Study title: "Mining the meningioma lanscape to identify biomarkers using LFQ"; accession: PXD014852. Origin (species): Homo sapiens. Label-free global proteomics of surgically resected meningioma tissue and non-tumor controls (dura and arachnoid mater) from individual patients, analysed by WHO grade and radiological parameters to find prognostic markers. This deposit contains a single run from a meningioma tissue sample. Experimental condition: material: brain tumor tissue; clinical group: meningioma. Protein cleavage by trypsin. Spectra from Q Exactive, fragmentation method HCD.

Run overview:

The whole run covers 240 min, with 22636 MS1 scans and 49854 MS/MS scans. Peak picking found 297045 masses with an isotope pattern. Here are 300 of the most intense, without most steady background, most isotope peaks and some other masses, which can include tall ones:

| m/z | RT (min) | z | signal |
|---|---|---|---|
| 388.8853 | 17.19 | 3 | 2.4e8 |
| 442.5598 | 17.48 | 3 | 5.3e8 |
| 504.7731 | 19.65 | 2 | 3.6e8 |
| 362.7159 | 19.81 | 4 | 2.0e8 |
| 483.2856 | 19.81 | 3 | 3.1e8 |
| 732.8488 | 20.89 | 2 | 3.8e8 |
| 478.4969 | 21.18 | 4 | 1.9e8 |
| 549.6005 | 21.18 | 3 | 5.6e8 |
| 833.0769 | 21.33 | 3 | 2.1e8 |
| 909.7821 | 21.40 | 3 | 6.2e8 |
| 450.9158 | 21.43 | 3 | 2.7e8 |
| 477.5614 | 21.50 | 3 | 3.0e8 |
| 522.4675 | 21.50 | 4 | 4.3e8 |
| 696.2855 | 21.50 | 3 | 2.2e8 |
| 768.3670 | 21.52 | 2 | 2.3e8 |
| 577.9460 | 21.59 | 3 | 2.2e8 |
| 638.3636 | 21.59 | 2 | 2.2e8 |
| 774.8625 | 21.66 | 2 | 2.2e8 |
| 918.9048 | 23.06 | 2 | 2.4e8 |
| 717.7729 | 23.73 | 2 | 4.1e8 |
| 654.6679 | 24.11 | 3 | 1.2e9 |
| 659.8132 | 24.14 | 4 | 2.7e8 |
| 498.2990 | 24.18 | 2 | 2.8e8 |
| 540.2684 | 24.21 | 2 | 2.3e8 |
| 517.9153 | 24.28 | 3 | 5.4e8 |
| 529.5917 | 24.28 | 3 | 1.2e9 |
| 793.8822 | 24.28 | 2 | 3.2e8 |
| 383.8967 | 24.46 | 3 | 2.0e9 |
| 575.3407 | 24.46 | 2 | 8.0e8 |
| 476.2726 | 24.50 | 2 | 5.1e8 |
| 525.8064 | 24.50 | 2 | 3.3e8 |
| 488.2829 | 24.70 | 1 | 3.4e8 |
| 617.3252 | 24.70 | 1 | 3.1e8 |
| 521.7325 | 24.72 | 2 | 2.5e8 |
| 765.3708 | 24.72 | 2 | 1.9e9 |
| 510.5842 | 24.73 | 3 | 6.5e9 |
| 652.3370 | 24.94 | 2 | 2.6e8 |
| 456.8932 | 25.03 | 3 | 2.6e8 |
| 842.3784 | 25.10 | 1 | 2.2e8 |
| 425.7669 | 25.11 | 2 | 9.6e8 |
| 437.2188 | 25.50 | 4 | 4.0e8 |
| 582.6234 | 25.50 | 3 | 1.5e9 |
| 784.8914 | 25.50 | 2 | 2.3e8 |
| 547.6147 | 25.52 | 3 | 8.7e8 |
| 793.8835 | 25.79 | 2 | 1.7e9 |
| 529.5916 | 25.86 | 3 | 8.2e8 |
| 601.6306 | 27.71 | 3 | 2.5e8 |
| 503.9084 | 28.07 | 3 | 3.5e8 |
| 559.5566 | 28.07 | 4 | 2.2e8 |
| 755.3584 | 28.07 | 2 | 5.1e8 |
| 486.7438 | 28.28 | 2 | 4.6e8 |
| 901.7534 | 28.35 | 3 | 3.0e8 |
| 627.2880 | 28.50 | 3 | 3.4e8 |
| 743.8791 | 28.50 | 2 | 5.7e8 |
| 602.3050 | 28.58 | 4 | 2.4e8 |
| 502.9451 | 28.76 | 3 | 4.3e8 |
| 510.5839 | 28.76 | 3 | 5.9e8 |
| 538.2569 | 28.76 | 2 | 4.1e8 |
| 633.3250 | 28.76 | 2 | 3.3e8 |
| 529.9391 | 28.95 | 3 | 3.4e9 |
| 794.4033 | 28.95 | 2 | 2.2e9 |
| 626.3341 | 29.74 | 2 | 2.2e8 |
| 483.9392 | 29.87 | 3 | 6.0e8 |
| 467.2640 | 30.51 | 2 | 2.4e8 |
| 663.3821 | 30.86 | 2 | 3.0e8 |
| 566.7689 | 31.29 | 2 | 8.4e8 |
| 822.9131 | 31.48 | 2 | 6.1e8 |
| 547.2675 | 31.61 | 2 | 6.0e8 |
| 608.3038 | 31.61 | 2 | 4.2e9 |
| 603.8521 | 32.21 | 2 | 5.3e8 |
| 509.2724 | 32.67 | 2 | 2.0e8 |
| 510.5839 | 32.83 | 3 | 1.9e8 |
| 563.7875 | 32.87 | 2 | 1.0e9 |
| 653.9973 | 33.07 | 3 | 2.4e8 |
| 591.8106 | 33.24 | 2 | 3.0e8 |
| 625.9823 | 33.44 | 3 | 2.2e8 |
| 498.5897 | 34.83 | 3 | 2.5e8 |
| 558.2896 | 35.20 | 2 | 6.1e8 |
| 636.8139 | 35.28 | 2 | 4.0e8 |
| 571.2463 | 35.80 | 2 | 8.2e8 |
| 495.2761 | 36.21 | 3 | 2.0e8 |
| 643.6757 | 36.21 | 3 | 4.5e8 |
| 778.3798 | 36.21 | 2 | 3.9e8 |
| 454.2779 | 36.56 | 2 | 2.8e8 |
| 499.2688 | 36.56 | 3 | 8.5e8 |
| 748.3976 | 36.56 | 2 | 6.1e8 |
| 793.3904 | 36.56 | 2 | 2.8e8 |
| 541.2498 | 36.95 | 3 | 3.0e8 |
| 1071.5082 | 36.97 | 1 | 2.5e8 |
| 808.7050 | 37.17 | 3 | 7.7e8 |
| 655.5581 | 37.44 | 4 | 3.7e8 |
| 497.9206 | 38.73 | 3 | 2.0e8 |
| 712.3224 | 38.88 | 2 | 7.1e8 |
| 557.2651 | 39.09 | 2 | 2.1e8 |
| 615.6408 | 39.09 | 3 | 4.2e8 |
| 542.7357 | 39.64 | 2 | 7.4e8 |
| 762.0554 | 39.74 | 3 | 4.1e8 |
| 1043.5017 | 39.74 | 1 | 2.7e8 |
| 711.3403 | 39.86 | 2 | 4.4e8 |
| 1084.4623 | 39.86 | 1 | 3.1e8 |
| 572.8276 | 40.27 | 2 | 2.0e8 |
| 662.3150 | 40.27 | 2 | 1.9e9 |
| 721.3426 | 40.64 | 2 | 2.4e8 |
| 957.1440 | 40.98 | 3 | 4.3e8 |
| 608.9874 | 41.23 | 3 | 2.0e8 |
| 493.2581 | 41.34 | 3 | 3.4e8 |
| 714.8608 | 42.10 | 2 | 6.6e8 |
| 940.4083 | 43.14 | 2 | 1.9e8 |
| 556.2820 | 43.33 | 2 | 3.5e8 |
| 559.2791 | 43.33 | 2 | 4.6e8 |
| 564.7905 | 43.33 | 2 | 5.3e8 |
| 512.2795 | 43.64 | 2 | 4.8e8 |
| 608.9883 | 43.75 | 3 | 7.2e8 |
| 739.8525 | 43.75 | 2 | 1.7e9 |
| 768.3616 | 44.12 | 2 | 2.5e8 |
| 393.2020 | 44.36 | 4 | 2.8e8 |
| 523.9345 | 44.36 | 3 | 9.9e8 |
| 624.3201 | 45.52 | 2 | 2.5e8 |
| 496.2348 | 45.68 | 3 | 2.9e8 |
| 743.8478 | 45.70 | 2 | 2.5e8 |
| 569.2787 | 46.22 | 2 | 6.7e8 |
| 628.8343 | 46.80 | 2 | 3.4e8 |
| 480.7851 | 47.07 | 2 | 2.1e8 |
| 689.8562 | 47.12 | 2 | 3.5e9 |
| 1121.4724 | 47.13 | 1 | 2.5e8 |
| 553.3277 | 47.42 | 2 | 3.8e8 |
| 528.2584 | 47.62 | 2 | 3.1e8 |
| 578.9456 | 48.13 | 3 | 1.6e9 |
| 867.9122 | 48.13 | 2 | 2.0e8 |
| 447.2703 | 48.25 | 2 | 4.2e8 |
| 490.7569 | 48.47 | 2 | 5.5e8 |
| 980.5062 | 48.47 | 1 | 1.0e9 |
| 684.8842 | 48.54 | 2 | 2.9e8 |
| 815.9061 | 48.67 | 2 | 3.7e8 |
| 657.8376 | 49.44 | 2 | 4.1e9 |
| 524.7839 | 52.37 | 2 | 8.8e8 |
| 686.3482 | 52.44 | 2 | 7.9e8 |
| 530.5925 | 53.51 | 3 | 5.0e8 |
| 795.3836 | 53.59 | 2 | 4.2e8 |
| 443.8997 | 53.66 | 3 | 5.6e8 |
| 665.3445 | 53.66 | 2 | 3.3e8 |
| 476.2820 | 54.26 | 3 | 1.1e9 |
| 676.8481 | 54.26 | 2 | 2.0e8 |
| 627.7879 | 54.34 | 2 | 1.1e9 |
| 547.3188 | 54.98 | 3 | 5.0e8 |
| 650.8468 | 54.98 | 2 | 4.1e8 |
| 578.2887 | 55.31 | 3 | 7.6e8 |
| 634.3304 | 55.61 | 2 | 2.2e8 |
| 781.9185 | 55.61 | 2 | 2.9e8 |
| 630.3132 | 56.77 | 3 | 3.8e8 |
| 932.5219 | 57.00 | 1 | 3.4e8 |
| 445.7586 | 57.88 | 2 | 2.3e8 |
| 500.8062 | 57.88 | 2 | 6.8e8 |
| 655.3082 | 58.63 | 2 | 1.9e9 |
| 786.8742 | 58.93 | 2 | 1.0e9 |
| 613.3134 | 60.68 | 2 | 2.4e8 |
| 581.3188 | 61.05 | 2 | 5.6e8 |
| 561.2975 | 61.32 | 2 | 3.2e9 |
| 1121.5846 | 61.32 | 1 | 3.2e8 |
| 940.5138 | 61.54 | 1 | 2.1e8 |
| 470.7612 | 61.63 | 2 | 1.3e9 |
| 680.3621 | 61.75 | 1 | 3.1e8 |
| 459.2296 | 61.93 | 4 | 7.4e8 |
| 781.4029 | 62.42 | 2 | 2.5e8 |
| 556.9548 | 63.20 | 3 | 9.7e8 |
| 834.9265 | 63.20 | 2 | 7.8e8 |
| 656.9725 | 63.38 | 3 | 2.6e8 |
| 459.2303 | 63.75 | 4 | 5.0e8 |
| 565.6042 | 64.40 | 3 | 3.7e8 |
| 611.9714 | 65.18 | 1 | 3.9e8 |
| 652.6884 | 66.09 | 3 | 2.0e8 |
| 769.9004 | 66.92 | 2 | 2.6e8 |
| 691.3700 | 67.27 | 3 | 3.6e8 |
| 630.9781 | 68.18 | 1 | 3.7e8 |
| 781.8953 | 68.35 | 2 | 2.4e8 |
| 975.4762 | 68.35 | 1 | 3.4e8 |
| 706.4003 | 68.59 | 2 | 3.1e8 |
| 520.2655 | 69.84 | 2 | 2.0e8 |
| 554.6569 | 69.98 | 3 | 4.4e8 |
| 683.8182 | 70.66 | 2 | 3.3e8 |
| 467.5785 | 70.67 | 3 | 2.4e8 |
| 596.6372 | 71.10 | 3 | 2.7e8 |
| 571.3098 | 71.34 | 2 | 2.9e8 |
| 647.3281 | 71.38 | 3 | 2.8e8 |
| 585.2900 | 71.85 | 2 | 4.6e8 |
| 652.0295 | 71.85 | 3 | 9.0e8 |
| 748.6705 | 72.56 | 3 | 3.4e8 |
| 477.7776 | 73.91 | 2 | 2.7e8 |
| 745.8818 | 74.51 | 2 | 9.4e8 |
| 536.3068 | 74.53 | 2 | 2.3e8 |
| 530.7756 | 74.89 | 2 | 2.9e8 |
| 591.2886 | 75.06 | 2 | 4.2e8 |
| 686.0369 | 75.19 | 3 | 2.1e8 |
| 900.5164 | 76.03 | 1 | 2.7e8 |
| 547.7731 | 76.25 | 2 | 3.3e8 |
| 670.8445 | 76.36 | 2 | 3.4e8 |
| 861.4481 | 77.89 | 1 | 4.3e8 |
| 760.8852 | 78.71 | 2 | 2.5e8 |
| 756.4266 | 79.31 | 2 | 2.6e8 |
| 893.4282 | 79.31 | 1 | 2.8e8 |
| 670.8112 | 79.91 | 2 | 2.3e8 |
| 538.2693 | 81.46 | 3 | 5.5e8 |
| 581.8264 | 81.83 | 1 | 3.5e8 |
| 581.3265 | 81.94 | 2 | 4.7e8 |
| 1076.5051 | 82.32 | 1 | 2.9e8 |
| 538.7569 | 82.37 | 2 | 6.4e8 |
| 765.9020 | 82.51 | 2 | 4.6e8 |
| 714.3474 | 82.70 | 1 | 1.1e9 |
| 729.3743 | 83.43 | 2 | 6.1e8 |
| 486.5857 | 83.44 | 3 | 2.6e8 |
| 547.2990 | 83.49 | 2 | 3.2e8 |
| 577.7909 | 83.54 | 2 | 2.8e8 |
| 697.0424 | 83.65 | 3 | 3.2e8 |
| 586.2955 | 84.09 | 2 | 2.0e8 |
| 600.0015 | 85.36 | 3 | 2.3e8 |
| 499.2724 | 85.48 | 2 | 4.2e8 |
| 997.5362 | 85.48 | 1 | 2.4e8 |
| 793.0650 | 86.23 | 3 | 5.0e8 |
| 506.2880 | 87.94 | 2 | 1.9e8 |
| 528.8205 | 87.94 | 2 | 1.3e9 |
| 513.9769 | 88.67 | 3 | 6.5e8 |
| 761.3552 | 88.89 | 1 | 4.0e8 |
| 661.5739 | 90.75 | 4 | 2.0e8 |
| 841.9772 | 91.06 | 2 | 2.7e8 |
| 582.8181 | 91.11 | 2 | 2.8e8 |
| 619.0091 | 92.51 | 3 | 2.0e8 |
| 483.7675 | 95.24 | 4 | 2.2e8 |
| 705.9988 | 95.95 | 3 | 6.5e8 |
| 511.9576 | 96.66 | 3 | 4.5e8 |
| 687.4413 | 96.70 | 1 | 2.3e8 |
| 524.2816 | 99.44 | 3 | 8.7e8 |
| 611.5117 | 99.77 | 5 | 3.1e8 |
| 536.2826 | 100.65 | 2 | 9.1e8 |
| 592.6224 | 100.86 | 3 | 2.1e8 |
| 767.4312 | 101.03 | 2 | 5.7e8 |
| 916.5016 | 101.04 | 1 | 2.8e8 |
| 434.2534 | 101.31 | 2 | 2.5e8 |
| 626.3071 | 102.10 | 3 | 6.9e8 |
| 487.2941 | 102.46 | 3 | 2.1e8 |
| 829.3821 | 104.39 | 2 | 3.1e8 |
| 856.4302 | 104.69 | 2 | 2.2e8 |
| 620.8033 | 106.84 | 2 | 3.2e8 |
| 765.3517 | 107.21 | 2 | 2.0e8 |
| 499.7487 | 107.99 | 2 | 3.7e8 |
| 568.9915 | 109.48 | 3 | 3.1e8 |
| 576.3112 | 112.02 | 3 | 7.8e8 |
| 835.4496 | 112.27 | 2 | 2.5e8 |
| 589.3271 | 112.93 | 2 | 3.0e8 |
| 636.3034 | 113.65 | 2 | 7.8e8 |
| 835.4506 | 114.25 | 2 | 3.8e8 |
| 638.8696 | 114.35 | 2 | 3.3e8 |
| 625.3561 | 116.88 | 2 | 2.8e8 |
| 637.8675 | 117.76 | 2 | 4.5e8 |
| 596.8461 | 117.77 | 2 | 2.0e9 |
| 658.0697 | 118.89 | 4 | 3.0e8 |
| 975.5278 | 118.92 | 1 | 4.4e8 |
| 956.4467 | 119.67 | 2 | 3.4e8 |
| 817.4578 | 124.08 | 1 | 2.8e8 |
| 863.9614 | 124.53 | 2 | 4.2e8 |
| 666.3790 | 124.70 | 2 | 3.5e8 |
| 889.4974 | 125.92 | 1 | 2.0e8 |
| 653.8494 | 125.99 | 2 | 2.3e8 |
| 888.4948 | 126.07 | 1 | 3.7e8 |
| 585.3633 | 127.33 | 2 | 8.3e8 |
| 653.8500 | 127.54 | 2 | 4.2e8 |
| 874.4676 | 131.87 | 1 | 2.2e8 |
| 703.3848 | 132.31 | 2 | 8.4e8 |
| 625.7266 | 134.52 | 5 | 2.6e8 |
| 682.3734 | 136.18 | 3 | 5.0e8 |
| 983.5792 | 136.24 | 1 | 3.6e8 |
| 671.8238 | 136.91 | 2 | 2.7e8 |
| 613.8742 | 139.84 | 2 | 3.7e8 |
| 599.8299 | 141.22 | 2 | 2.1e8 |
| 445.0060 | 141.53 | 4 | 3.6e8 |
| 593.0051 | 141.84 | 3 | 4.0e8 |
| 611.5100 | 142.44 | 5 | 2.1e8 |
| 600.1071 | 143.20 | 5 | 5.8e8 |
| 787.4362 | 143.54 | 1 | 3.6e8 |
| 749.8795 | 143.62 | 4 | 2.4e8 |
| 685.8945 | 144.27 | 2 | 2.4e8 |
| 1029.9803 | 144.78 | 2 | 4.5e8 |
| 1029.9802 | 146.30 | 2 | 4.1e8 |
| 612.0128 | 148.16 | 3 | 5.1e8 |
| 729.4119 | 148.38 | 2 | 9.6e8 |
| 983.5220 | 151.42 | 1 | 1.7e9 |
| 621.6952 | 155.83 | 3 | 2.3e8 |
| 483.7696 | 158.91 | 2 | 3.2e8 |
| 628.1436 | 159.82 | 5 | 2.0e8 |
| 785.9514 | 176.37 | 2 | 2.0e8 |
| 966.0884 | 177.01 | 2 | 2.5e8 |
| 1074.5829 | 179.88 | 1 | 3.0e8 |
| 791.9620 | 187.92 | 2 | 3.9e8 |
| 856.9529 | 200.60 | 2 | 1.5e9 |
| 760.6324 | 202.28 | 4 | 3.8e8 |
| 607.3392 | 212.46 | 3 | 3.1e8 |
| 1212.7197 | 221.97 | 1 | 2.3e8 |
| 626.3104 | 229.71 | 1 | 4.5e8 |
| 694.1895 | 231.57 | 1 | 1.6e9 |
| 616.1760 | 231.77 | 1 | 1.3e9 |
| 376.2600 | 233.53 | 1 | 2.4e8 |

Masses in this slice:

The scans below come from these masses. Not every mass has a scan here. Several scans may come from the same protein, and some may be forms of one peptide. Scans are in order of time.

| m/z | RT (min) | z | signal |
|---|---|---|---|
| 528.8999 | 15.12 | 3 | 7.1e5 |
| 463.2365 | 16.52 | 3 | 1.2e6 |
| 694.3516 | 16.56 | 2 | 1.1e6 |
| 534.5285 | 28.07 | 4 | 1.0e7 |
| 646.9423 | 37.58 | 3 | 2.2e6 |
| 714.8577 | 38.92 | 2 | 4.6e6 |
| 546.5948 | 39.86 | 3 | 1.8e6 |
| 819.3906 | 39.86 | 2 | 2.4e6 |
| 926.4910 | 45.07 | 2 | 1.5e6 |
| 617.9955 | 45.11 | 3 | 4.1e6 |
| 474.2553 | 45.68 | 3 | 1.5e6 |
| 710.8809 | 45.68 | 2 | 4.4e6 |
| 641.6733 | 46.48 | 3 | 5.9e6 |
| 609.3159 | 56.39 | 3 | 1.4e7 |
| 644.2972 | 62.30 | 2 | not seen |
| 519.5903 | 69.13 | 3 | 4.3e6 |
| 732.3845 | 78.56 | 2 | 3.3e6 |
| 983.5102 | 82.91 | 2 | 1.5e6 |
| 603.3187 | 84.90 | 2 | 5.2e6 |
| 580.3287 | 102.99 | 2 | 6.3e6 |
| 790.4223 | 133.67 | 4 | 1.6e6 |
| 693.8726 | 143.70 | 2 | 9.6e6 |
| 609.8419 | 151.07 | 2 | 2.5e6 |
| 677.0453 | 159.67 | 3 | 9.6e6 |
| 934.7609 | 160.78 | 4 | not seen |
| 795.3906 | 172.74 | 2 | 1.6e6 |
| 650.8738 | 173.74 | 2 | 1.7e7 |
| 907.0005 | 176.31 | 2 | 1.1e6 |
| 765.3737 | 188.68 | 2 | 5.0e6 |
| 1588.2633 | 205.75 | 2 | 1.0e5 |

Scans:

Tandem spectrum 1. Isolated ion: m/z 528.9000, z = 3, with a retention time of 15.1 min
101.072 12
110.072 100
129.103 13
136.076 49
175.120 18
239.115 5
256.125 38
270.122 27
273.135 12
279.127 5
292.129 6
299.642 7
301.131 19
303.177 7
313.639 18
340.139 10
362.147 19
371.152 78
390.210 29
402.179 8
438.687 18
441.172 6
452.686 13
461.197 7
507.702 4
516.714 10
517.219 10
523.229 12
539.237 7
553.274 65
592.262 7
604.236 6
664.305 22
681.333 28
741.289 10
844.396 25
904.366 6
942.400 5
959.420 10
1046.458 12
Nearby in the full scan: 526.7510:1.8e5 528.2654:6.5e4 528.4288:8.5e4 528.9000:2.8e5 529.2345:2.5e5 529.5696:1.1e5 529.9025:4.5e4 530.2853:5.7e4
Fragment ions: [(101.072, "immonium Q"), (110.072, "immonium H"), (136.076, "immonium Y"), (175.120, "y1"), (239.115, "int. TH"), (270.122, "b4++"), (273.135, "a2"), (292.129, "int. YQ"), (301.131, "b2"), (303.177, "y2"), (313.639, "b5++"), (362.147, "b6-H2O++"), (371.152, "b6++"), (390.210, "y3"), (402.179, "b3"), (441.172, "int. THSD"), (452.686, "b7++"), (516.714, "b8++"), (517.219, "b8++ M+1"), (523.229, "p-NH3+++"), (539.237, "b4"), (553.274, "y4"), (592.262, "y9++"), (664.305, "y5-NH3"), (681.333, "y5"), (844.396, "y6"), (904.366, "b7"), (942.400, "y7-NH3"), (959.420, "y7"), (1046.458, "y8")]
Match: HYTHSDYQYSQR
Posterior probability: 99%
From: Plakophilin-2 (PKP2, Q99959)

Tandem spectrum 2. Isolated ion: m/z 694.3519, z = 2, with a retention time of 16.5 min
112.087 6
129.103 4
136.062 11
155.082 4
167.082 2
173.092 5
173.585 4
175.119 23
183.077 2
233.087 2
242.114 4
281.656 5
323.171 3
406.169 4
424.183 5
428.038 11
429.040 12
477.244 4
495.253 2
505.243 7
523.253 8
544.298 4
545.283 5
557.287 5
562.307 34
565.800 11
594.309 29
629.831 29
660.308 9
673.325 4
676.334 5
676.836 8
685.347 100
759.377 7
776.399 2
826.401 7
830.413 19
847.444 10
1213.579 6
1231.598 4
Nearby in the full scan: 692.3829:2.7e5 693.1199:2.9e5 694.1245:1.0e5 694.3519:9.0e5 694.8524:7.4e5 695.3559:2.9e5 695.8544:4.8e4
Fragment ions: [(112.087, "immonium R-NH3"), (155.082, "int. GP"), (173.092, "a2"), (175.119, "y1"), (183.077, "b2-H2O"), (242.114, "int. GPS"), (424.183, "b5-H2O"), (523.253, "b6-H2O"), (544.298, "y5-H2O"), (545.283, "y5-NH3"), (557.287, "y11-NH3++"), (562.307, "y5"), (565.800, "y11++"), (594.309, "y12++"), (629.831, "y13++"), (660.308, "y6-NH3"), (685.347, "p-H2O++"), (759.377, "y7-NH3"), (776.399, "y7"), (826.401, "b9"), (830.413, "y8-NH3"), (847.444, "y8"), (1213.579, "b13")]
Match: EAGPSVAVDSSGRR
Posterior probability: 99%
From: Plakophilin-2 (PKP2, Q99959)

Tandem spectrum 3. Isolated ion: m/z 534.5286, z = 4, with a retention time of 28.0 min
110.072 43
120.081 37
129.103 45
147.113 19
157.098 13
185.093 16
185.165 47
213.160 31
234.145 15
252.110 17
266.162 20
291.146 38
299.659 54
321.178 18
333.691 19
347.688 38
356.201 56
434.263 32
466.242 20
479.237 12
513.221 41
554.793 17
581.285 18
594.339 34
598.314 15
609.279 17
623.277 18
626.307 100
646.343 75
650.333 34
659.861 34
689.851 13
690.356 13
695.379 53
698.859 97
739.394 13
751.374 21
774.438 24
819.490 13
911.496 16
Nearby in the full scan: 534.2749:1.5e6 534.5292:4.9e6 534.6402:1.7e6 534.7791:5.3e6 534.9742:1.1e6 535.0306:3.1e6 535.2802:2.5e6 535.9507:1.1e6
Fragment ions: [(110.072, "immonium H"), (120.081, "immonium F"), (129.103, "y1-H2O"), (147.113, "y1"), (157.098, "int. PS-CO"), (185.093, "int. PS"), (234.145, "y2"), (252.110, "int. NH"), (266.162, "int. HK"), (321.178, "y3"), (434.263, "y4"), (466.242, "y13+++"), (479.237, "int. NHNL"), (513.221, "b4"), (598.314, "a5"), (609.279, "b5-NH3"), (623.277, "int. PSETAH"), (626.307, "b5"), (646.343, "y6"), (650.333, "y12++"), (689.851, "y13-H2O++"), (690.356, "y13-H2O++ M+1"), (698.859, "y13++"), (739.394, "b6"), (774.438, "y7"), (911.496, "y8")]
Match: FNHNLLPSETAHKPDLSSK
Posterior probability: 99%
From: Tight junction protein 1 (TJP1, Q07157)

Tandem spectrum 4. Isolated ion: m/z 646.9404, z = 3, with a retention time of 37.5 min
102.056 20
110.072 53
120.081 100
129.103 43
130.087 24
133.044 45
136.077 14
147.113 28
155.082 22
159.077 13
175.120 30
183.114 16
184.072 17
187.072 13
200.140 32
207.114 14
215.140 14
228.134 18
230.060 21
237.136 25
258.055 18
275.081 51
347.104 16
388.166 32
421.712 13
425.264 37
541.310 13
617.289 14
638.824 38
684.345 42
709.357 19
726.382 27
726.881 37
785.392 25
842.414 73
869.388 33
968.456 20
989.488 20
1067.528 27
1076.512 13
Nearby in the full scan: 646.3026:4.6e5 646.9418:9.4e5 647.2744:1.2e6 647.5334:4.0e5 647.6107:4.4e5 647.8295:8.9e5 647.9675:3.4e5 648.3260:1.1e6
Fragment ions: [(102.056, "immonium E"), (110.072, "immonium H"), (120.081, "immonium F"), (133.044, "a1"), (159.077, "int. GT"), (175.120, "y1"), (187.072, "int. GE"), (200.140, "int. NL-CO"), (228.134, "int. NL"), (258.055, "b2-NH3"), (275.081, "b2"), (347.104, "int. C[Carbamidomethyl]GE"), (388.166, "b3"), (421.712, "y8++"), (425.264, "y3"), (684.345, "y6"), (785.392, "y7"), (842.414, "y8"), (989.488, "y9"), (1076.512, "y10")]
Match: C[Carbamidomethyl]NLC[Carbamidomethyl]GEESFGTGSDHLR
Posterior probability: 99%
From: Phosphoglucomutase-like protein 5 (PGM5, Q15124)

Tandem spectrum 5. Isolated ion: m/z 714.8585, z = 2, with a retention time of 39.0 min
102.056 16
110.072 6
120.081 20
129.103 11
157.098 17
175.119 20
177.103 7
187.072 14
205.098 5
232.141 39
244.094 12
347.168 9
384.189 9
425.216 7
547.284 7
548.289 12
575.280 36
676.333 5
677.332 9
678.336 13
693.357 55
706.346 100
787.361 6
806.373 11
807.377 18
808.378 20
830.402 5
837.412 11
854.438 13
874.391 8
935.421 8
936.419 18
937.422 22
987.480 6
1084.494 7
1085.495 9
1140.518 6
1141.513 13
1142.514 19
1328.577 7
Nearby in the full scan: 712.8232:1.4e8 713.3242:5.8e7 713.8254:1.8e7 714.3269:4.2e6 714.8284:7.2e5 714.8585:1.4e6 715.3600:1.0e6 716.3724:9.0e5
Fragment ions: [(102.056, "immonium E"), (175.119, "y1"), (384.189, "y3-NH3"), (425.216, "b3-NH3"), (575.280, "y5"), (706.346, "p-NH3++"), (787.361, "y7"), (837.412, "b7-NH3"), (854.438, "b7"), (874.391, "y8"), (987.480, "y9")]
Match: [Carbamyl]-RLEISPDSSPER
Posterior probability: 35%
From: Plakophilin-2 (PKP2, Q99959), if the peptide is right

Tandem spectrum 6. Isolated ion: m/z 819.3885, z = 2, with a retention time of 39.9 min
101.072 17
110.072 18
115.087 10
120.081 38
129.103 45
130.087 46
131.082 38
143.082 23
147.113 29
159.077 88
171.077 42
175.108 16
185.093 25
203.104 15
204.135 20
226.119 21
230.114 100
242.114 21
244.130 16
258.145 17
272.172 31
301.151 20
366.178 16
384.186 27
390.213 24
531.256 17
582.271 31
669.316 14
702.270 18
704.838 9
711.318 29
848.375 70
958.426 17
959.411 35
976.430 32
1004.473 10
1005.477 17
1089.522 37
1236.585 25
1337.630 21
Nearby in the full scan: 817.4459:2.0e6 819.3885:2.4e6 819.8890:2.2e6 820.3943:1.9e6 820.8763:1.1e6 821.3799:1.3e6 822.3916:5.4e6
Fragment ions: [(101.072, "immonium Q"), (110.072, "immonium H"), (115.087, "int. AA-CO"), (120.081, "immonium F"), (129.103, "y1-H2O"), (130.087, "y1-NH3"), (131.082, "a2"), (143.082, "int. AA"), (147.113, "y1"), (159.077, "b2"), (226.119, "int. AAT-H2O"), (230.114, "b3"), (244.130, "int. AAT"), (258.145, "y2-NH3"), (301.151, "b4"), (384.186, "b5-H2O"), (531.256, "b6-H2O"), (582.271, "y4"), (669.316, "y10++"), (704.838, "y11++"), (711.318, "y5"), (848.375, "y6"), (958.426, "y7-H2O"), (959.411, "y7-NH3"), (976.430, "y7"), (1089.522, "y8"), (1236.585, "y9"), (1337.630, "y10")]
Match: SAAATFIQHEC[Carbamidomethyl]FQK
Posterior probability: 99%
From: Plakophilin-2 (PKP2, Q99959)

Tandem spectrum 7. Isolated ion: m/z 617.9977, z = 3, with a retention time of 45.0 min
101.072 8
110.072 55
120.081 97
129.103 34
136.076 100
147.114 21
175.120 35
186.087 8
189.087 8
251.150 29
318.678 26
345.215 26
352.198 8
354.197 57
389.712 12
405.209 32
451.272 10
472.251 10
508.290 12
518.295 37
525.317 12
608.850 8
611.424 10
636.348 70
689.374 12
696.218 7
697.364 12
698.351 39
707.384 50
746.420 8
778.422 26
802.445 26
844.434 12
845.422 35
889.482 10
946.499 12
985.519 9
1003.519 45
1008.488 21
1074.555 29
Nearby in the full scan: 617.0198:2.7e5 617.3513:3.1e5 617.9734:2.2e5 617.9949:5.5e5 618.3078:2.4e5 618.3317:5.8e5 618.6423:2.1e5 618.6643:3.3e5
Fragment ions: [(101.072, "immonium Q"), (110.072, "immonium H"), (175.120, "y1"), (186.087, "int. GQ"), (251.150, "b2"), (318.678, "b6++"), (352.198, "b3"), (354.197, "b7++"), (389.712, "b8++"), (405.209, "y3"), (451.272, "b4"), (508.290, "b5"), (518.295, "y4"), (636.348, "b6"), (689.374, "b7-H2O"), (707.384, "b7"), (778.422, "b8"), (802.445, "y7"), (889.482, "y8"), (946.499, "y9"), (985.519, "y10-H2O"), (1003.519, "y10"), (1074.555, "y11")]
Match: HLTVGQAAAGGSGNLLTER
Posterior probability: 99%
From: Plakophilin-2 (PKP2, Q99959)

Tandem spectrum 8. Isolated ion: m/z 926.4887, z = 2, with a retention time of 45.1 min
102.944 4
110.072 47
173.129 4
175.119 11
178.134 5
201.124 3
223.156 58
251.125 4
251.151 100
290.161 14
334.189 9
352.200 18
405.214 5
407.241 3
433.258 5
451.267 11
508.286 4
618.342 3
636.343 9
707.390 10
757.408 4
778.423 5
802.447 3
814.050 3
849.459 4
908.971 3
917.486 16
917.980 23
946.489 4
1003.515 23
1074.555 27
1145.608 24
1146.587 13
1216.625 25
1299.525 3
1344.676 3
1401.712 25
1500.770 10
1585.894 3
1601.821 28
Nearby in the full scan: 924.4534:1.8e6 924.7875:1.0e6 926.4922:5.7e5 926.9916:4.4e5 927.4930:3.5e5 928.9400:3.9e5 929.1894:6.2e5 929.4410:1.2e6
The same neutral mass as scan 7, at another charge and at about the same time. Recurring here: scan 7's b7, b8, y1, y3, y7, y9, y10 and y11.
Fragment ions: [(110.072, "immonium H"), (173.129, "int. TV-CO"), (175.119, "y1"), (201.124, "int. TV"), (223.156, "a2"), (251.151, "b2"), (334.189, "b3-H2O"), (352.200, "b3"), (405.214, "y3"), (433.258, "b4-H2O"), (451.267, "b4"), (508.286, "b5"), (618.342, "b6-H2O"), (636.343, "b6"), (707.390, "b7"), (778.423, "b8"), (802.447, "y7"), (849.459, "b9"), (917.486, "p-H2O++"), (917.980, "p-NH3++"), (946.489, "y9"), (1003.515, "y10"), (1074.555, "y11"), (1145.608, "y12"), (1216.625, "y13"), (1344.676, "y14"), (1401.712, "y15"), (1500.770, "y16"), (1601.821, "y17")]
Match: HLTVGQAAAGGSGNLLTER
Posterior probability: 99%
From: Plakophilin-2 (PKP2, Q99959)

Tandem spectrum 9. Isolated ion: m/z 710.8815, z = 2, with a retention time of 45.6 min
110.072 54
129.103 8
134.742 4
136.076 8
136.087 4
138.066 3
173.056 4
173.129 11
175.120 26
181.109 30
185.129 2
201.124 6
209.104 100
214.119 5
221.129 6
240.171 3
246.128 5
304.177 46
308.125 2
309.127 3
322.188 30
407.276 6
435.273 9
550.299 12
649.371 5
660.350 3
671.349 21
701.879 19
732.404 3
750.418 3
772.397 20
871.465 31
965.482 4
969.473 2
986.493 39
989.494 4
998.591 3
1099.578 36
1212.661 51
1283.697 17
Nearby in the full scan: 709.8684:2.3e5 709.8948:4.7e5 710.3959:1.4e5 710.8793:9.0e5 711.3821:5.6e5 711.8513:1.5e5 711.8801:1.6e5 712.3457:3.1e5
Fragment ions: [(110.072, "immonium H"), (173.129, "int. VT-CO"), (175.120, "y1"), (181.109, "a2"), (185.129, "int. AL"), (201.124, "int. VT"), (209.104, "b2"), (304.177, "b3-H2O"), (322.188, "b3"), (407.276, "a4"), (435.273, "b4"), (550.299, "b5"), (649.371, "b6"), (671.349, "y6"), (701.879, "p-H2O++"), (732.404, "b7-H2O"), (750.418, "b7"), (772.397, "y7"), (871.465, "y8"), (969.473, "y9-NH3"), (986.493, "y9"), (1099.578, "y10"), (1212.661, "y11"), (1283.697, "y12")]
Match: HALLDVTPNAVDR
Posterior probability: 99%
From: Tight junction protein 1 (TJP1, Q07157)

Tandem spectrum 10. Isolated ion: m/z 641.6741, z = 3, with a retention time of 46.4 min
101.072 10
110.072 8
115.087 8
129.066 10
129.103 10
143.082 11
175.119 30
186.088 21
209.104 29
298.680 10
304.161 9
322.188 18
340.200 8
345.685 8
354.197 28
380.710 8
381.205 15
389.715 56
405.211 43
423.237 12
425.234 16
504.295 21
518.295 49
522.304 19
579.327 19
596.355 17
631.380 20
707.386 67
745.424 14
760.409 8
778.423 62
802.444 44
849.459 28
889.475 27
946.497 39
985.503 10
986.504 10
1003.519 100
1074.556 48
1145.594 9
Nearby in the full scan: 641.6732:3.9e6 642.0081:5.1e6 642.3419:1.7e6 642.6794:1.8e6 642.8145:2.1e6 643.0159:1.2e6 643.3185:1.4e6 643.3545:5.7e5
Relative to scan 7, the neutral mass is about 71.03 Da heavier. Recurring here: that scan's y1, y3, y4, y7, y8, y9, y10 and y11. Shifted by that mass: that scan's b2 to 322.188 (b3 here), b3 to 423.237 (b4 here), b4 to 522.304 (b5 here), b5 to 579.327 (b6 here), b6 to 707.386 (b7 here).
Fragment ions: [(101.072, "immonium Q"), (110.072, "immonium H"), (115.087, "int. AA-CO"), (129.066, "int. AG"), (143.082, "int. AA"), (175.119, "y1"), (186.088, "int. GQ"), (209.104, "b2"), (304.161, "y2"), (322.188, "b3"), (345.685, "b7-NH3++"), (354.197, "b7++"), (380.710, "b8-H2O++"), (381.205, "b8-NH3++"), (389.715, "b8++"), (405.211, "y3"), (423.237, "b4"), (425.234, "b9++"), (504.295, "b5-H2O"), (518.295, "y4"), (522.304, "b5"), (579.327, "b6"), (631.380, "y5"), (707.386, "b7"), (745.424, "y6"), (760.409, "b8-H2O"), (778.423, "b8"), (802.444, "y7"), (849.459, "b9"), (889.475, "y8"), (946.497, "y9"), (985.503, "y10-H2O"), (986.504, "y10-H2O M+1"), (1003.519, "y10"), (1074.556, "y11"), (1145.594, "y12")]
Match: AHLTVGQAAAGGSGNLLTER
Posterior probability: 98%
From: Plakophilin-2 (PKP2, Q99959)

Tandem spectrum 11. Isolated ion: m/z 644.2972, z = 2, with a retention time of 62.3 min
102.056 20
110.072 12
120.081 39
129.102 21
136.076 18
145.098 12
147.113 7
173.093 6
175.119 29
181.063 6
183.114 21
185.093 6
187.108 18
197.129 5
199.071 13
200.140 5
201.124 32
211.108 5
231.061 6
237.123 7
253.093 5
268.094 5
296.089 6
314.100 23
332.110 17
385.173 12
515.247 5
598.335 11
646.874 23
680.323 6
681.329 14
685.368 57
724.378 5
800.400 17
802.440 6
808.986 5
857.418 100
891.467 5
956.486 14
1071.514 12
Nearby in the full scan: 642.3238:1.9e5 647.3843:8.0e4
Fragment ions: [(102.056, "a1"), (120.081, "immonium F"), (136.076, "immonium Y"), (175.119, "y1"), (199.071, "b2-H2O"), (314.100, "b3-H2O"), (332.110, "b3"), (598.335, "y4"), (685.368, "y5"), (800.400, "y6"), (857.418, "y7"), (956.486, "y8"), (1071.514, "y9")]
Match: ESDVGDSFYIR
Posterior probability: 99%
From: Tight junction protein 1 (TJP1, Q07157)

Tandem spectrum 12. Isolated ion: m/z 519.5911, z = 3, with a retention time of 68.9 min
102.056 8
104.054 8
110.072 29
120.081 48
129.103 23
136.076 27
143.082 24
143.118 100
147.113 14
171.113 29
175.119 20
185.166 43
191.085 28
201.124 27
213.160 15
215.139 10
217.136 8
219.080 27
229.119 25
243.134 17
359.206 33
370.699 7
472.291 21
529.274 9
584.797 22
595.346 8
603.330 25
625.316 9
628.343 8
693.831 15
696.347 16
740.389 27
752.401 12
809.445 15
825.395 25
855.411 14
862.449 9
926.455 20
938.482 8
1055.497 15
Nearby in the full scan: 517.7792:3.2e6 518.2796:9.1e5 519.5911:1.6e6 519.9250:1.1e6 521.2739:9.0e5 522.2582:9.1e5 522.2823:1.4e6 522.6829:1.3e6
Fragment ions: [(102.056, "immonium E"), (104.054, "immonium M"), (110.072, "immonium H"), (143.118, "a2"), (171.113, "b2"), (175.119, "y1"), (191.085, "int. SM-CO"), (215.139, "int. LE-CO"), (219.080, "int. SM"), (243.134, "int. LE"), (359.206, "y3"), (370.699, "y6++"), (472.291, "y4"), (584.797, "y10++"), (603.330, "y5"), (693.831, "y12++"), (740.389, "y6"), (855.411, "y7"), (926.455, "y8"), (1055.497, "y9")]
Match: AVSMLEADHMLPSR
Posterior probability: 99%
From: Plakophilin-2 (PKP2, Q99959)

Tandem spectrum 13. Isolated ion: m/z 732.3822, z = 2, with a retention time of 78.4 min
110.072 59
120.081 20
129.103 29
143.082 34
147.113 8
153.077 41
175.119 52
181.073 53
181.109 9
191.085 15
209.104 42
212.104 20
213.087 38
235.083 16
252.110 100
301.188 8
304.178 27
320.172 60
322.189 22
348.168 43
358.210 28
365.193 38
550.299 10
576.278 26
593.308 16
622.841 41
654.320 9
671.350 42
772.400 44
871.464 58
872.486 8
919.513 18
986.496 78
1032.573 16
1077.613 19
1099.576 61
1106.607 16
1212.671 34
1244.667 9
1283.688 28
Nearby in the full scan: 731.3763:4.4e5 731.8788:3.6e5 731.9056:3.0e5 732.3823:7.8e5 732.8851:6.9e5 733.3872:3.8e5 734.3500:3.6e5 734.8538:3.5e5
Relative to scan 9, this peptide measures about 43.00 Da heavier. Shared peaks include that scan's y1, y6, y7, y8, y9, y10, y11 and y12. Moved by the same mass: scan 9's b2 to 252.110, b3 to 365.193, b5 to 593.308.
Fragment ions: [(110.072, "immonium H"), (153.077, "a1"), (175.119, "y1"), (181.073, "b1"), (212.104, "int. PN"), (252.110, "b2"), (365.193, "b3"), (550.299, "y10++"), (593.308, "b5"), (654.320, "y6-NH3"), (671.350, "y6"), (772.400, "y7"), (871.464, "y8"), (986.496, "y9"), (1099.576, "y10"), (1212.671, "y11"), (1283.688, "y12")]
Match: [Carbamyl]-HALLDVTPNAVDR
Posterior probability: 90%
From: Tight junction protein 1 (TJP1, Q07157)

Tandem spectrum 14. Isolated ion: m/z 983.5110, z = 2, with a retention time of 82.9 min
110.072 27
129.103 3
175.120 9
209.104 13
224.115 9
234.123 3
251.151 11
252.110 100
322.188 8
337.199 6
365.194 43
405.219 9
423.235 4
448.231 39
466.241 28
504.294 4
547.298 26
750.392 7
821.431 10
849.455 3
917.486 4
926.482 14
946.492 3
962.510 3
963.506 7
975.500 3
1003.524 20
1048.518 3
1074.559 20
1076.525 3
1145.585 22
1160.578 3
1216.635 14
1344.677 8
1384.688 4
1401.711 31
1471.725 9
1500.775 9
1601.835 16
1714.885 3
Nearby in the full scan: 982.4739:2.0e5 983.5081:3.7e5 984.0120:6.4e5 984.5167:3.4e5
Against scan 10, this peptide measures about 43.01 Da heavier. The peaks in common include that scan's y1, y9, y10, y11 and y12. Shifted by that mass: that scan's b2 to 252.110, b3 to 365.194, b4 to 466.241, b7 to 750.392, b8 to 821.431.
Fragment ions: [(110.072, "immonium H"), (175.120, "y1"), (224.115, "a2"), (251.151, "int. HL"), (252.110, "b2"), (337.199, "a3"), (365.194, "b3"), (448.231, "b4-H2O"), (466.241, "b4"), (547.298, "b5-H2O"), (750.392, "b7"), (821.431, "b8"), (849.455, "y18-NH3++"), (917.486, "y19-H2O++"), (926.482, "y19++"), (946.492, "y9"), (963.506, "b10"), (1003.524, "y10"), (1074.559, "y11"), (1145.585, "y12"), (1216.635, "y13"), (1344.677, "y14"), (1384.688, "y15-NH3"), (1401.711, "y15"), (1500.775, "y16"), (1601.835, "y17"), (1714.885, "y18")]
Match: [Carbamyl]-AHLTVGQAAAGGSGNLLTER
Posterior probability: 90%
From: Plakophilin-2 (PKP2, Q99959)

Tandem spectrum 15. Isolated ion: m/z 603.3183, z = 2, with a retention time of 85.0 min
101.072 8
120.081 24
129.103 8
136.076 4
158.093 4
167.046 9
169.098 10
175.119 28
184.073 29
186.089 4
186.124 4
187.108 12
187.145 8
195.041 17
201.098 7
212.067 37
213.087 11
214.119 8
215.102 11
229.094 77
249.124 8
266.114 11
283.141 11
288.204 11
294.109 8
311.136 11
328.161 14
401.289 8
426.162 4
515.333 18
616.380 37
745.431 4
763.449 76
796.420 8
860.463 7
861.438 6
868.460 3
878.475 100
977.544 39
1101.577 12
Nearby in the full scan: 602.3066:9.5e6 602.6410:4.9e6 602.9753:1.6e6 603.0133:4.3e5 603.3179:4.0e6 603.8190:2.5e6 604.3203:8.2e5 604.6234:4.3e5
Fragment ions: [(120.081, "immonium F"), (158.093, "y1-NH3"), (175.119, "y1"), (186.124, "int. NV-CO"), (187.108, "int. VD-CO"), (201.098, "a2"), (212.067, "b2-NH3"), (214.119, "int. NV"), (215.102, "int. VD"), (229.094, "b2"), (249.124, "int. FT"), (288.204, "y2"), (311.136, "b3-NH3"), (328.161, "b3"), (401.289, "y3"), (426.162, "b4-NH3"), (515.333, "y4"), (616.380, "y5"), (745.431, "y6-H2O"), (763.449, "y6"), (860.463, "y7-H2O"), (878.475, "y7"), (977.544, "y8")]
Match: NNVDFTNIIR
Posterior probability: 99%
From: Tight junction protein 1 (TJP1, Q07157)

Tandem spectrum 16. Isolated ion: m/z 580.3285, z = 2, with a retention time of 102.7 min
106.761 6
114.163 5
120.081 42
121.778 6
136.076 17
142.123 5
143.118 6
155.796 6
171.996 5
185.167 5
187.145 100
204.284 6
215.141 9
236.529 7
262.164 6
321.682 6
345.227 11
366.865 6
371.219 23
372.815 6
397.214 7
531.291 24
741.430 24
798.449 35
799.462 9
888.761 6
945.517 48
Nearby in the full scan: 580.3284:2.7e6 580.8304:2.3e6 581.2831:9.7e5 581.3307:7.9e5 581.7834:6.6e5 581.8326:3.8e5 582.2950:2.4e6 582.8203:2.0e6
Fragment ions: [(120.081, "immonium F"), (187.145, "a2"), (215.141, "b2"), (345.227, "y3"), (371.219, "y7++"), (397.214, "int. PIAD"), (531.291, "y5"), (741.430, "y7"), (798.449, "y8"), (945.517, "y9")]
Match: TIFGPIADVAR
Posterior probability: 99%
From: Tight junction protein 1 (TJP1, Q07157)

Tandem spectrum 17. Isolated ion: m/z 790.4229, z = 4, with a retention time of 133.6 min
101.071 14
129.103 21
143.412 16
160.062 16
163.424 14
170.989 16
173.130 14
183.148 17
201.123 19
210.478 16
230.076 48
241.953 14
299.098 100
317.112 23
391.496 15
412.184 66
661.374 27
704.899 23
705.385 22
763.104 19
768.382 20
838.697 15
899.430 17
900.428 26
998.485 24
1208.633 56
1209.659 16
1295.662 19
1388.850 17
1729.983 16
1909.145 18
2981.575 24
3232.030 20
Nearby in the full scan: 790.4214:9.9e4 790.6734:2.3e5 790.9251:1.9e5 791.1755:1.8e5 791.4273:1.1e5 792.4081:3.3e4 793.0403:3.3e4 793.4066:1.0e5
Fragment ions: [(129.103, "y1-H2O"), (173.130, "int. SI-CO"), (201.123, "int. SI"), (230.076, "b2"), (299.098, "b3-H2O"), (317.112, "b3"), (412.184, "b4-H2O"), (768.382, "y7"), (899.430, "y8"), (998.485, "y9"), (1208.633, "y11"), (1295.662, "y12")]
Match: DNSILPPLDKEKGETLLSPLVMC[Carbamidomethyl]GPHGLK
Posterior probability: 90%
From: Tight junction protein 1 (TJP1, Q07157)

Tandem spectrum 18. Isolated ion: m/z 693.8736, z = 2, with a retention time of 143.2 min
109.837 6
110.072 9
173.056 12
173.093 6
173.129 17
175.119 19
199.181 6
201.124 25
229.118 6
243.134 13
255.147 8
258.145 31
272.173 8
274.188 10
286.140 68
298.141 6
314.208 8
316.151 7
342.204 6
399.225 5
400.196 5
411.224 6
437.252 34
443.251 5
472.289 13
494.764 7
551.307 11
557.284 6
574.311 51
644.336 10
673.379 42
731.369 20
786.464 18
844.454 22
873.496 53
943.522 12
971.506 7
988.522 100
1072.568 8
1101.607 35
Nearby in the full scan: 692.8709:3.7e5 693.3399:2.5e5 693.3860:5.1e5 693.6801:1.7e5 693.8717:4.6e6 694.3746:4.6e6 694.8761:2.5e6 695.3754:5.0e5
Fragment ions: [(110.072, "immonium H"), (173.056, "b2"), (173.129, "int. SL-CO"), (175.119, "y1"), (201.124, "int. SL"), (229.118, "int. ID"), (258.145, "a3"), (274.188, "y2"), (286.140, "b3"), (298.141, "int. IDS-H2O"), (316.151, "int. IDS"), (342.204, "int. LID"), (399.225, "b4"), (400.196, "int. VHY"), (437.252, "y3"), (494.764, "y8++"), (551.307, "y9++"), (557.284, "b10++"), (574.311, "y4"), (673.379, "y5"), (786.464, "y6"), (873.496, "y7"), (988.522, "y8"), (1101.607, "y9")]
Match: DGLIDSLVHYVR
Posterior probability: 99%
From: Plakophilin-2 (PKP2, Q99959)

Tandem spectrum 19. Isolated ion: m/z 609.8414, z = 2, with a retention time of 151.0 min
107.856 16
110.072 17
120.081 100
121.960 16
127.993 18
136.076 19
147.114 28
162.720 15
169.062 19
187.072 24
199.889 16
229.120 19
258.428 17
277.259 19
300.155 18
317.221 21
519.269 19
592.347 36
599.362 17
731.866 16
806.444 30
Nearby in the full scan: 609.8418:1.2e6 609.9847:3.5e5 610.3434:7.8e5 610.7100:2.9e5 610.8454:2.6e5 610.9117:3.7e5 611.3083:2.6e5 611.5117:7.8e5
Fragment ions: [(120.081, "immonium F"), (147.114, "y1"), (169.062, "b2-H2O"), (187.072, "b2"), (229.120, "int. LD"), (300.155, "b3"), (317.221, "y3"), (592.347, "y5"), (806.444, "y7")]
Match: EGLLDVFQAVK
Posterior probability: 99%
From: Receptor-type tyrosine-protein phosphatase epsilon (PTPRE, P23469)

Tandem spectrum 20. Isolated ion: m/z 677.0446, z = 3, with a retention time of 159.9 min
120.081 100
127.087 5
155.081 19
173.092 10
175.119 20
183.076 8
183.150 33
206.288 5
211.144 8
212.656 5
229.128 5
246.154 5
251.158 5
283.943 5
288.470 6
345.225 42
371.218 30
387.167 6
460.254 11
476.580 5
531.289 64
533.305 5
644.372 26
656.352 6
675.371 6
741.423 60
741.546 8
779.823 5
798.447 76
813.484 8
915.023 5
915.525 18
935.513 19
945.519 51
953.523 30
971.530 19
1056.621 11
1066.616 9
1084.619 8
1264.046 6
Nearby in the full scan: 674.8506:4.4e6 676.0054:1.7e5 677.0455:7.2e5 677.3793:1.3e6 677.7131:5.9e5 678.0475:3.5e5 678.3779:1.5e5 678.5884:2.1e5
Relative to scan 16, this peptide measures about 869.47 Da heavier. The peaks in common include that scan's y3, y5, y7, y7++, y8 and y9. Shifted by that mass: that scan's b2 to 1084.619 (b10 here).
Fragment ions: [(120.081, "immonium F"), (127.087, "int. GP-CO"), (155.081, "int. GP"), (173.092, "a2"), (175.119, "y1"), (183.076, "b2-H2O"), (183.150, "int. PI-CO"), (211.144, "int. PI"), (229.128, "y2-NH3"), (246.154, "y2"), (345.225, "y3"), (371.218, "y7++"), (387.167, "b4-H2O"), (460.254, "y4"), (531.289, "y5"), (644.372, "y6"), (656.352, "b6-H2O"), (741.423, "y7"), (798.447, "y8"), (915.023, "y17++"), (945.519, "y9"), (953.523, "b9-H2O"), (971.530, "b9"), (1056.621, "a10"), (1066.616, "b10-H2O"), (1084.619, "b10")]
Match: EAGFLRPVTIFGPIADVAR
Posterior probability: 99%
From: Tight junction protein 1 (TJP1, Q07157)

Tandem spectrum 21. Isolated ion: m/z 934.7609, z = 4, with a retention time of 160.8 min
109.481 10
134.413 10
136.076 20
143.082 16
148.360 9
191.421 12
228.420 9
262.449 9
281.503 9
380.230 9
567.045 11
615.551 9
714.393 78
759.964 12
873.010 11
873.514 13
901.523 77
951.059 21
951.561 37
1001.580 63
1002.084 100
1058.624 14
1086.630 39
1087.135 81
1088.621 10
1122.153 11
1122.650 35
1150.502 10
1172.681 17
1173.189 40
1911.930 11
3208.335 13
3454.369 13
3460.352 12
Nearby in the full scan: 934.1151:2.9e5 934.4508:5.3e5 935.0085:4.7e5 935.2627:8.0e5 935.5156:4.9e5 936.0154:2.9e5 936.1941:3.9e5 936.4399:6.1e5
Fragment ions: [(136.076, "immonium Y"), (714.393, "y6"), (873.010, "y15++"), (873.514, "y15++ M+1"), (901.523, "y16++"), (951.059, "y17++"), (951.561, "y17++ M+1"), (1001.580, "y18++"), (1002.084, "y18++ M+1"), (1086.630, "y20++"), (1087.135, "y20++ M+1"), (1122.153, "y21++"), (1172.681, "y22++"), (1173.189, "y22++ M+1")]
Match: SMGNLLEKENYLTAGLTVGQVRPLVPLQPVTQNR
Posterior probability: 60%
From: Plakophilin-2 (PKP2, Q99959), if the peptide is right

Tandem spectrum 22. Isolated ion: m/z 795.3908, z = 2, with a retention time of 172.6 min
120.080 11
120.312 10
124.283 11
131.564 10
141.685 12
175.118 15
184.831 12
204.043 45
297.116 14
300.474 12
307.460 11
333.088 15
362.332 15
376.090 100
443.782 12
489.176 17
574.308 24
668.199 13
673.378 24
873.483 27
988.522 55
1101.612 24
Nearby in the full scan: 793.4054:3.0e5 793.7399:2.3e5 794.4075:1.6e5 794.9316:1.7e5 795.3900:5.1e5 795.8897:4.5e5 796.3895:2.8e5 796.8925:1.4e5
Compared with scan 18, the neutral mass is about 203.03 Da heavier. Shared peaks include scan 18's y1, y4, y5, y7, y8 and y9. Moved by the same mass: scan 18's b2 to 376.090 (b3 here), b3 to 489.176 (b4 here).
Fragment ions: [(175.118, "y1"), (204.043, "b1"), (376.090, "b3"), (489.176, "b4"), (574.308, "y4"), (673.378, "y5"), (873.483, "y7"), (988.522, "y8"), (1101.612, "y9")]
Match: [Carbamyl]-C[Carbamidomethyl]DGLIDSLVHYVR
Posterior probability: 90%
From: Plakophilin-2 (PKP2, Q99959)

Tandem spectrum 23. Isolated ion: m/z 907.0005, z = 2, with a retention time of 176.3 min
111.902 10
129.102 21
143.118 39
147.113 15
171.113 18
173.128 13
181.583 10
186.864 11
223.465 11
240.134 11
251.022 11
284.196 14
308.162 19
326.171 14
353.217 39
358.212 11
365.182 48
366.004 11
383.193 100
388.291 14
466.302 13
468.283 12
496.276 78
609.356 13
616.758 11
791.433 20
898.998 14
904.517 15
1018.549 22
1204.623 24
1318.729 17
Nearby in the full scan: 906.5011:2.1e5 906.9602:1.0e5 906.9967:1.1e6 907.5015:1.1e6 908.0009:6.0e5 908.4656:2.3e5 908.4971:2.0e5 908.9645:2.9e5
Fragment ions: [(129.102, "y1-H2O"), (143.118, "int. GL-CO"), (147.113, "y1"), (171.113, "int. GL"), (284.196, "int. GLL"), (308.162, "b3-H2O"), (326.171, "b3"), (365.182, "b4-H2O"), (383.193, "b4"), (388.291, "y3"), (468.283, "a5"), (496.276, "b5"), (609.356, "b6"), (791.433, "y7"), (904.517, "y8"), (1018.549, "y9"), (1204.623, "y10")]
Match: [Gln->pyro-Glu]-QITGLLWNLSSNDKLK
Posterior probability: 99%
From: a variant or close relative of Plakophilin-2 (PKP2, Q99959)

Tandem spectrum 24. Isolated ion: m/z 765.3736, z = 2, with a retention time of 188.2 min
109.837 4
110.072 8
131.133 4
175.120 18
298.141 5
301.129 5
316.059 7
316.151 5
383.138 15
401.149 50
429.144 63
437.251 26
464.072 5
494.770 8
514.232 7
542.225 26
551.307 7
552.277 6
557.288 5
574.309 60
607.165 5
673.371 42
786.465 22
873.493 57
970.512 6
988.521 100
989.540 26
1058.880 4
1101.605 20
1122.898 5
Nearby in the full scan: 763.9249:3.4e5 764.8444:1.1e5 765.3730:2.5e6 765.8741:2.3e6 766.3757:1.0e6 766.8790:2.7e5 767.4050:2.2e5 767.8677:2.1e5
Against scan 22, the neutral mass is about 60.03 Da lighter. The peaks in common include scan 22's y1, y4, y5, y7, y8 and y9. Moved by the same mass: that scan's b3 to 316.059, b4 to 429.144.
Fragment ions: [(110.072, "immonium H"), (175.120, "y1"), (298.141, "int. IDS-H2O"), (301.129, "int. HY"), (316.059, "b3"), (316.151, "int. IDS"), (401.149, "a4"), (429.144, "b4"), (437.251, "y3"), (514.232, "a5"), (542.225, "b5"), (551.307, "y9++"), (557.288, "y4-NH3"), (574.309, "y4"), (673.371, "y5"), (786.465, "y6"), (873.493, "y7"), (970.512, "y8-H2O"), (988.521, "y8"), (1101.605, "y9")]
Match: C[Pyro-carbamidomethyl]DGLIDSLVHYVR
Posterior probability: 70%
From: Plakophilin-2 (PKP2, Q99959), if the peptide is right

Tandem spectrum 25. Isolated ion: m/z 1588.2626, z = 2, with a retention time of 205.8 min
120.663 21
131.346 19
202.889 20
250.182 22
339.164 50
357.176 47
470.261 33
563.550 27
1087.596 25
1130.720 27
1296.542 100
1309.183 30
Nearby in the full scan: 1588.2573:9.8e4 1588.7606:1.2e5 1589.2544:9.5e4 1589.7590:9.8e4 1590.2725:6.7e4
Fragment ions: [(339.164, "b3-H2O"), (357.176, "b3"), (470.261, "b4"), (1296.542, "y11")]
Match: EVQLEEDPDLQLPFLLPEDGYSC[Carbamidomethyl]DVVR
Posterior probability: 60%
From: Afadin (AFDN, P55196), if the peptide is right

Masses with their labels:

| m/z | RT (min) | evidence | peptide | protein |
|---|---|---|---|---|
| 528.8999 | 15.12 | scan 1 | HYTHSDYQYSQR | PKP2 |
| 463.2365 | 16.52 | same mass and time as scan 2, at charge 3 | EAGPSVAVDSSGRR | PKP2 |
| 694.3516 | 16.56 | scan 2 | EAGPSVAVDSSGRR | PKP2 |
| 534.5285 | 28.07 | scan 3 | FNHNLLPSETAHKPDLSSK | TJP1 |
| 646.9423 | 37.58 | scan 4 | C[Carbamidomethyl]NLC[Carbamidomethyl]GEESFGTGSDHLR | PGM5 |
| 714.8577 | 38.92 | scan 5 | [Carbamyl]-RLEISPDSSPER (only a guess) | PKP2, if the peptide is right |
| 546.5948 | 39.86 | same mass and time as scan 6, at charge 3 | SAAATFIQHEC[Carbamidomethyl]FQK | PKP2 |
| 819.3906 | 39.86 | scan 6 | SAAATFIQHEC[Carbamidomethyl]FQK | PKP2 |
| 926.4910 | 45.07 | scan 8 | HLTVGQAAAGGSGNLLTER | PKP2 |
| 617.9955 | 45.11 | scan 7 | HLTVGQAAAGGSGNLLTER | PKP2 |
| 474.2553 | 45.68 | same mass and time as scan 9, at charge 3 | HALLDVTPNAVDR | TJP1 |
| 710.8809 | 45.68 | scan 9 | HALLDVTPNAVDR | TJP1 |
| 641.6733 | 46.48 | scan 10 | AHLTVGQAAAGGSGNLLTER | PKP2 |
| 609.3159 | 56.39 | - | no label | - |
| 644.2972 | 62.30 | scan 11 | ESDVGDSFYIR | TJP1 |
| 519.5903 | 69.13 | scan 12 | AVSMLEADHMLPSR | PKP2 |
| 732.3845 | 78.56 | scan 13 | [Carbamyl]-HALLDVTPNAVDR | TJP1 |
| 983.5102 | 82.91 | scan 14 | [Carbamyl]-AHLTVGQAAAGGSGNLLTER | PKP2 |
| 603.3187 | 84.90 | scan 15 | NNVDFTNIIR | TJP1 |
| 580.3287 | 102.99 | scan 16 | TIFGPIADVAR | TJP1 |
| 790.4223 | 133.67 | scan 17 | DNSILPPLDKEKGETLLSPLVMC[Carbamidomethyl]GPHGLK | TJP1 |
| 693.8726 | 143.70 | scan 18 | DGLIDSLVHYVR | PKP2 |
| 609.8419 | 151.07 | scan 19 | EGLLDVFQAVK | PTPRE |
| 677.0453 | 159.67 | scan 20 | EAGFLRPVTIFGPIADVAR | TJP1 |
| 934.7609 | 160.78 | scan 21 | SMGNLLEKENYLTAGLTVGQVRPLVPLQPVTQNR (uncertain) | PKP2, if the peptide is right |
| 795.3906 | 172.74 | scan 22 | [Carbamyl]-C[Carbamidomethyl]DGLIDSLVHYVR | PKP2 |
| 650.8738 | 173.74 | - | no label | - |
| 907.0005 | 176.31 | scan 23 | [Gln->pyro-Glu]-QITGLLWNLSSNDKLK | a variant or close relative of PKP2 |
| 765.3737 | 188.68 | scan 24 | C[Pyro-carbamidomethyl]DGLIDSLVHYVR (uncertain) | PKP2, if the peptide is right |
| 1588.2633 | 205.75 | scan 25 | EVQLEEDPDLQLPFLLPEDGYSC[Carbamidomethyl]DVVR (uncertain) | AFDN, if the peptide is right |

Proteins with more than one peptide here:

- Scans 1, 2, 6, 7, 8, 10, 12, 14, 18, 22 and 23: 9 peptides of Plakophilin-2 (PKP2, Q99959) or of its close relatives. Scans 5, 21 and 24 may belong here too.
- Scans 3, 9, 11, 13, 15, 16, 17 and 20: 7 peptides of Tight junction protein 1 (TJP1, Q07157). These scans cover residues 471-480, 512-522, 640-658, 703-715, 1548-1566 and 1678-1706 of its 1748 residues.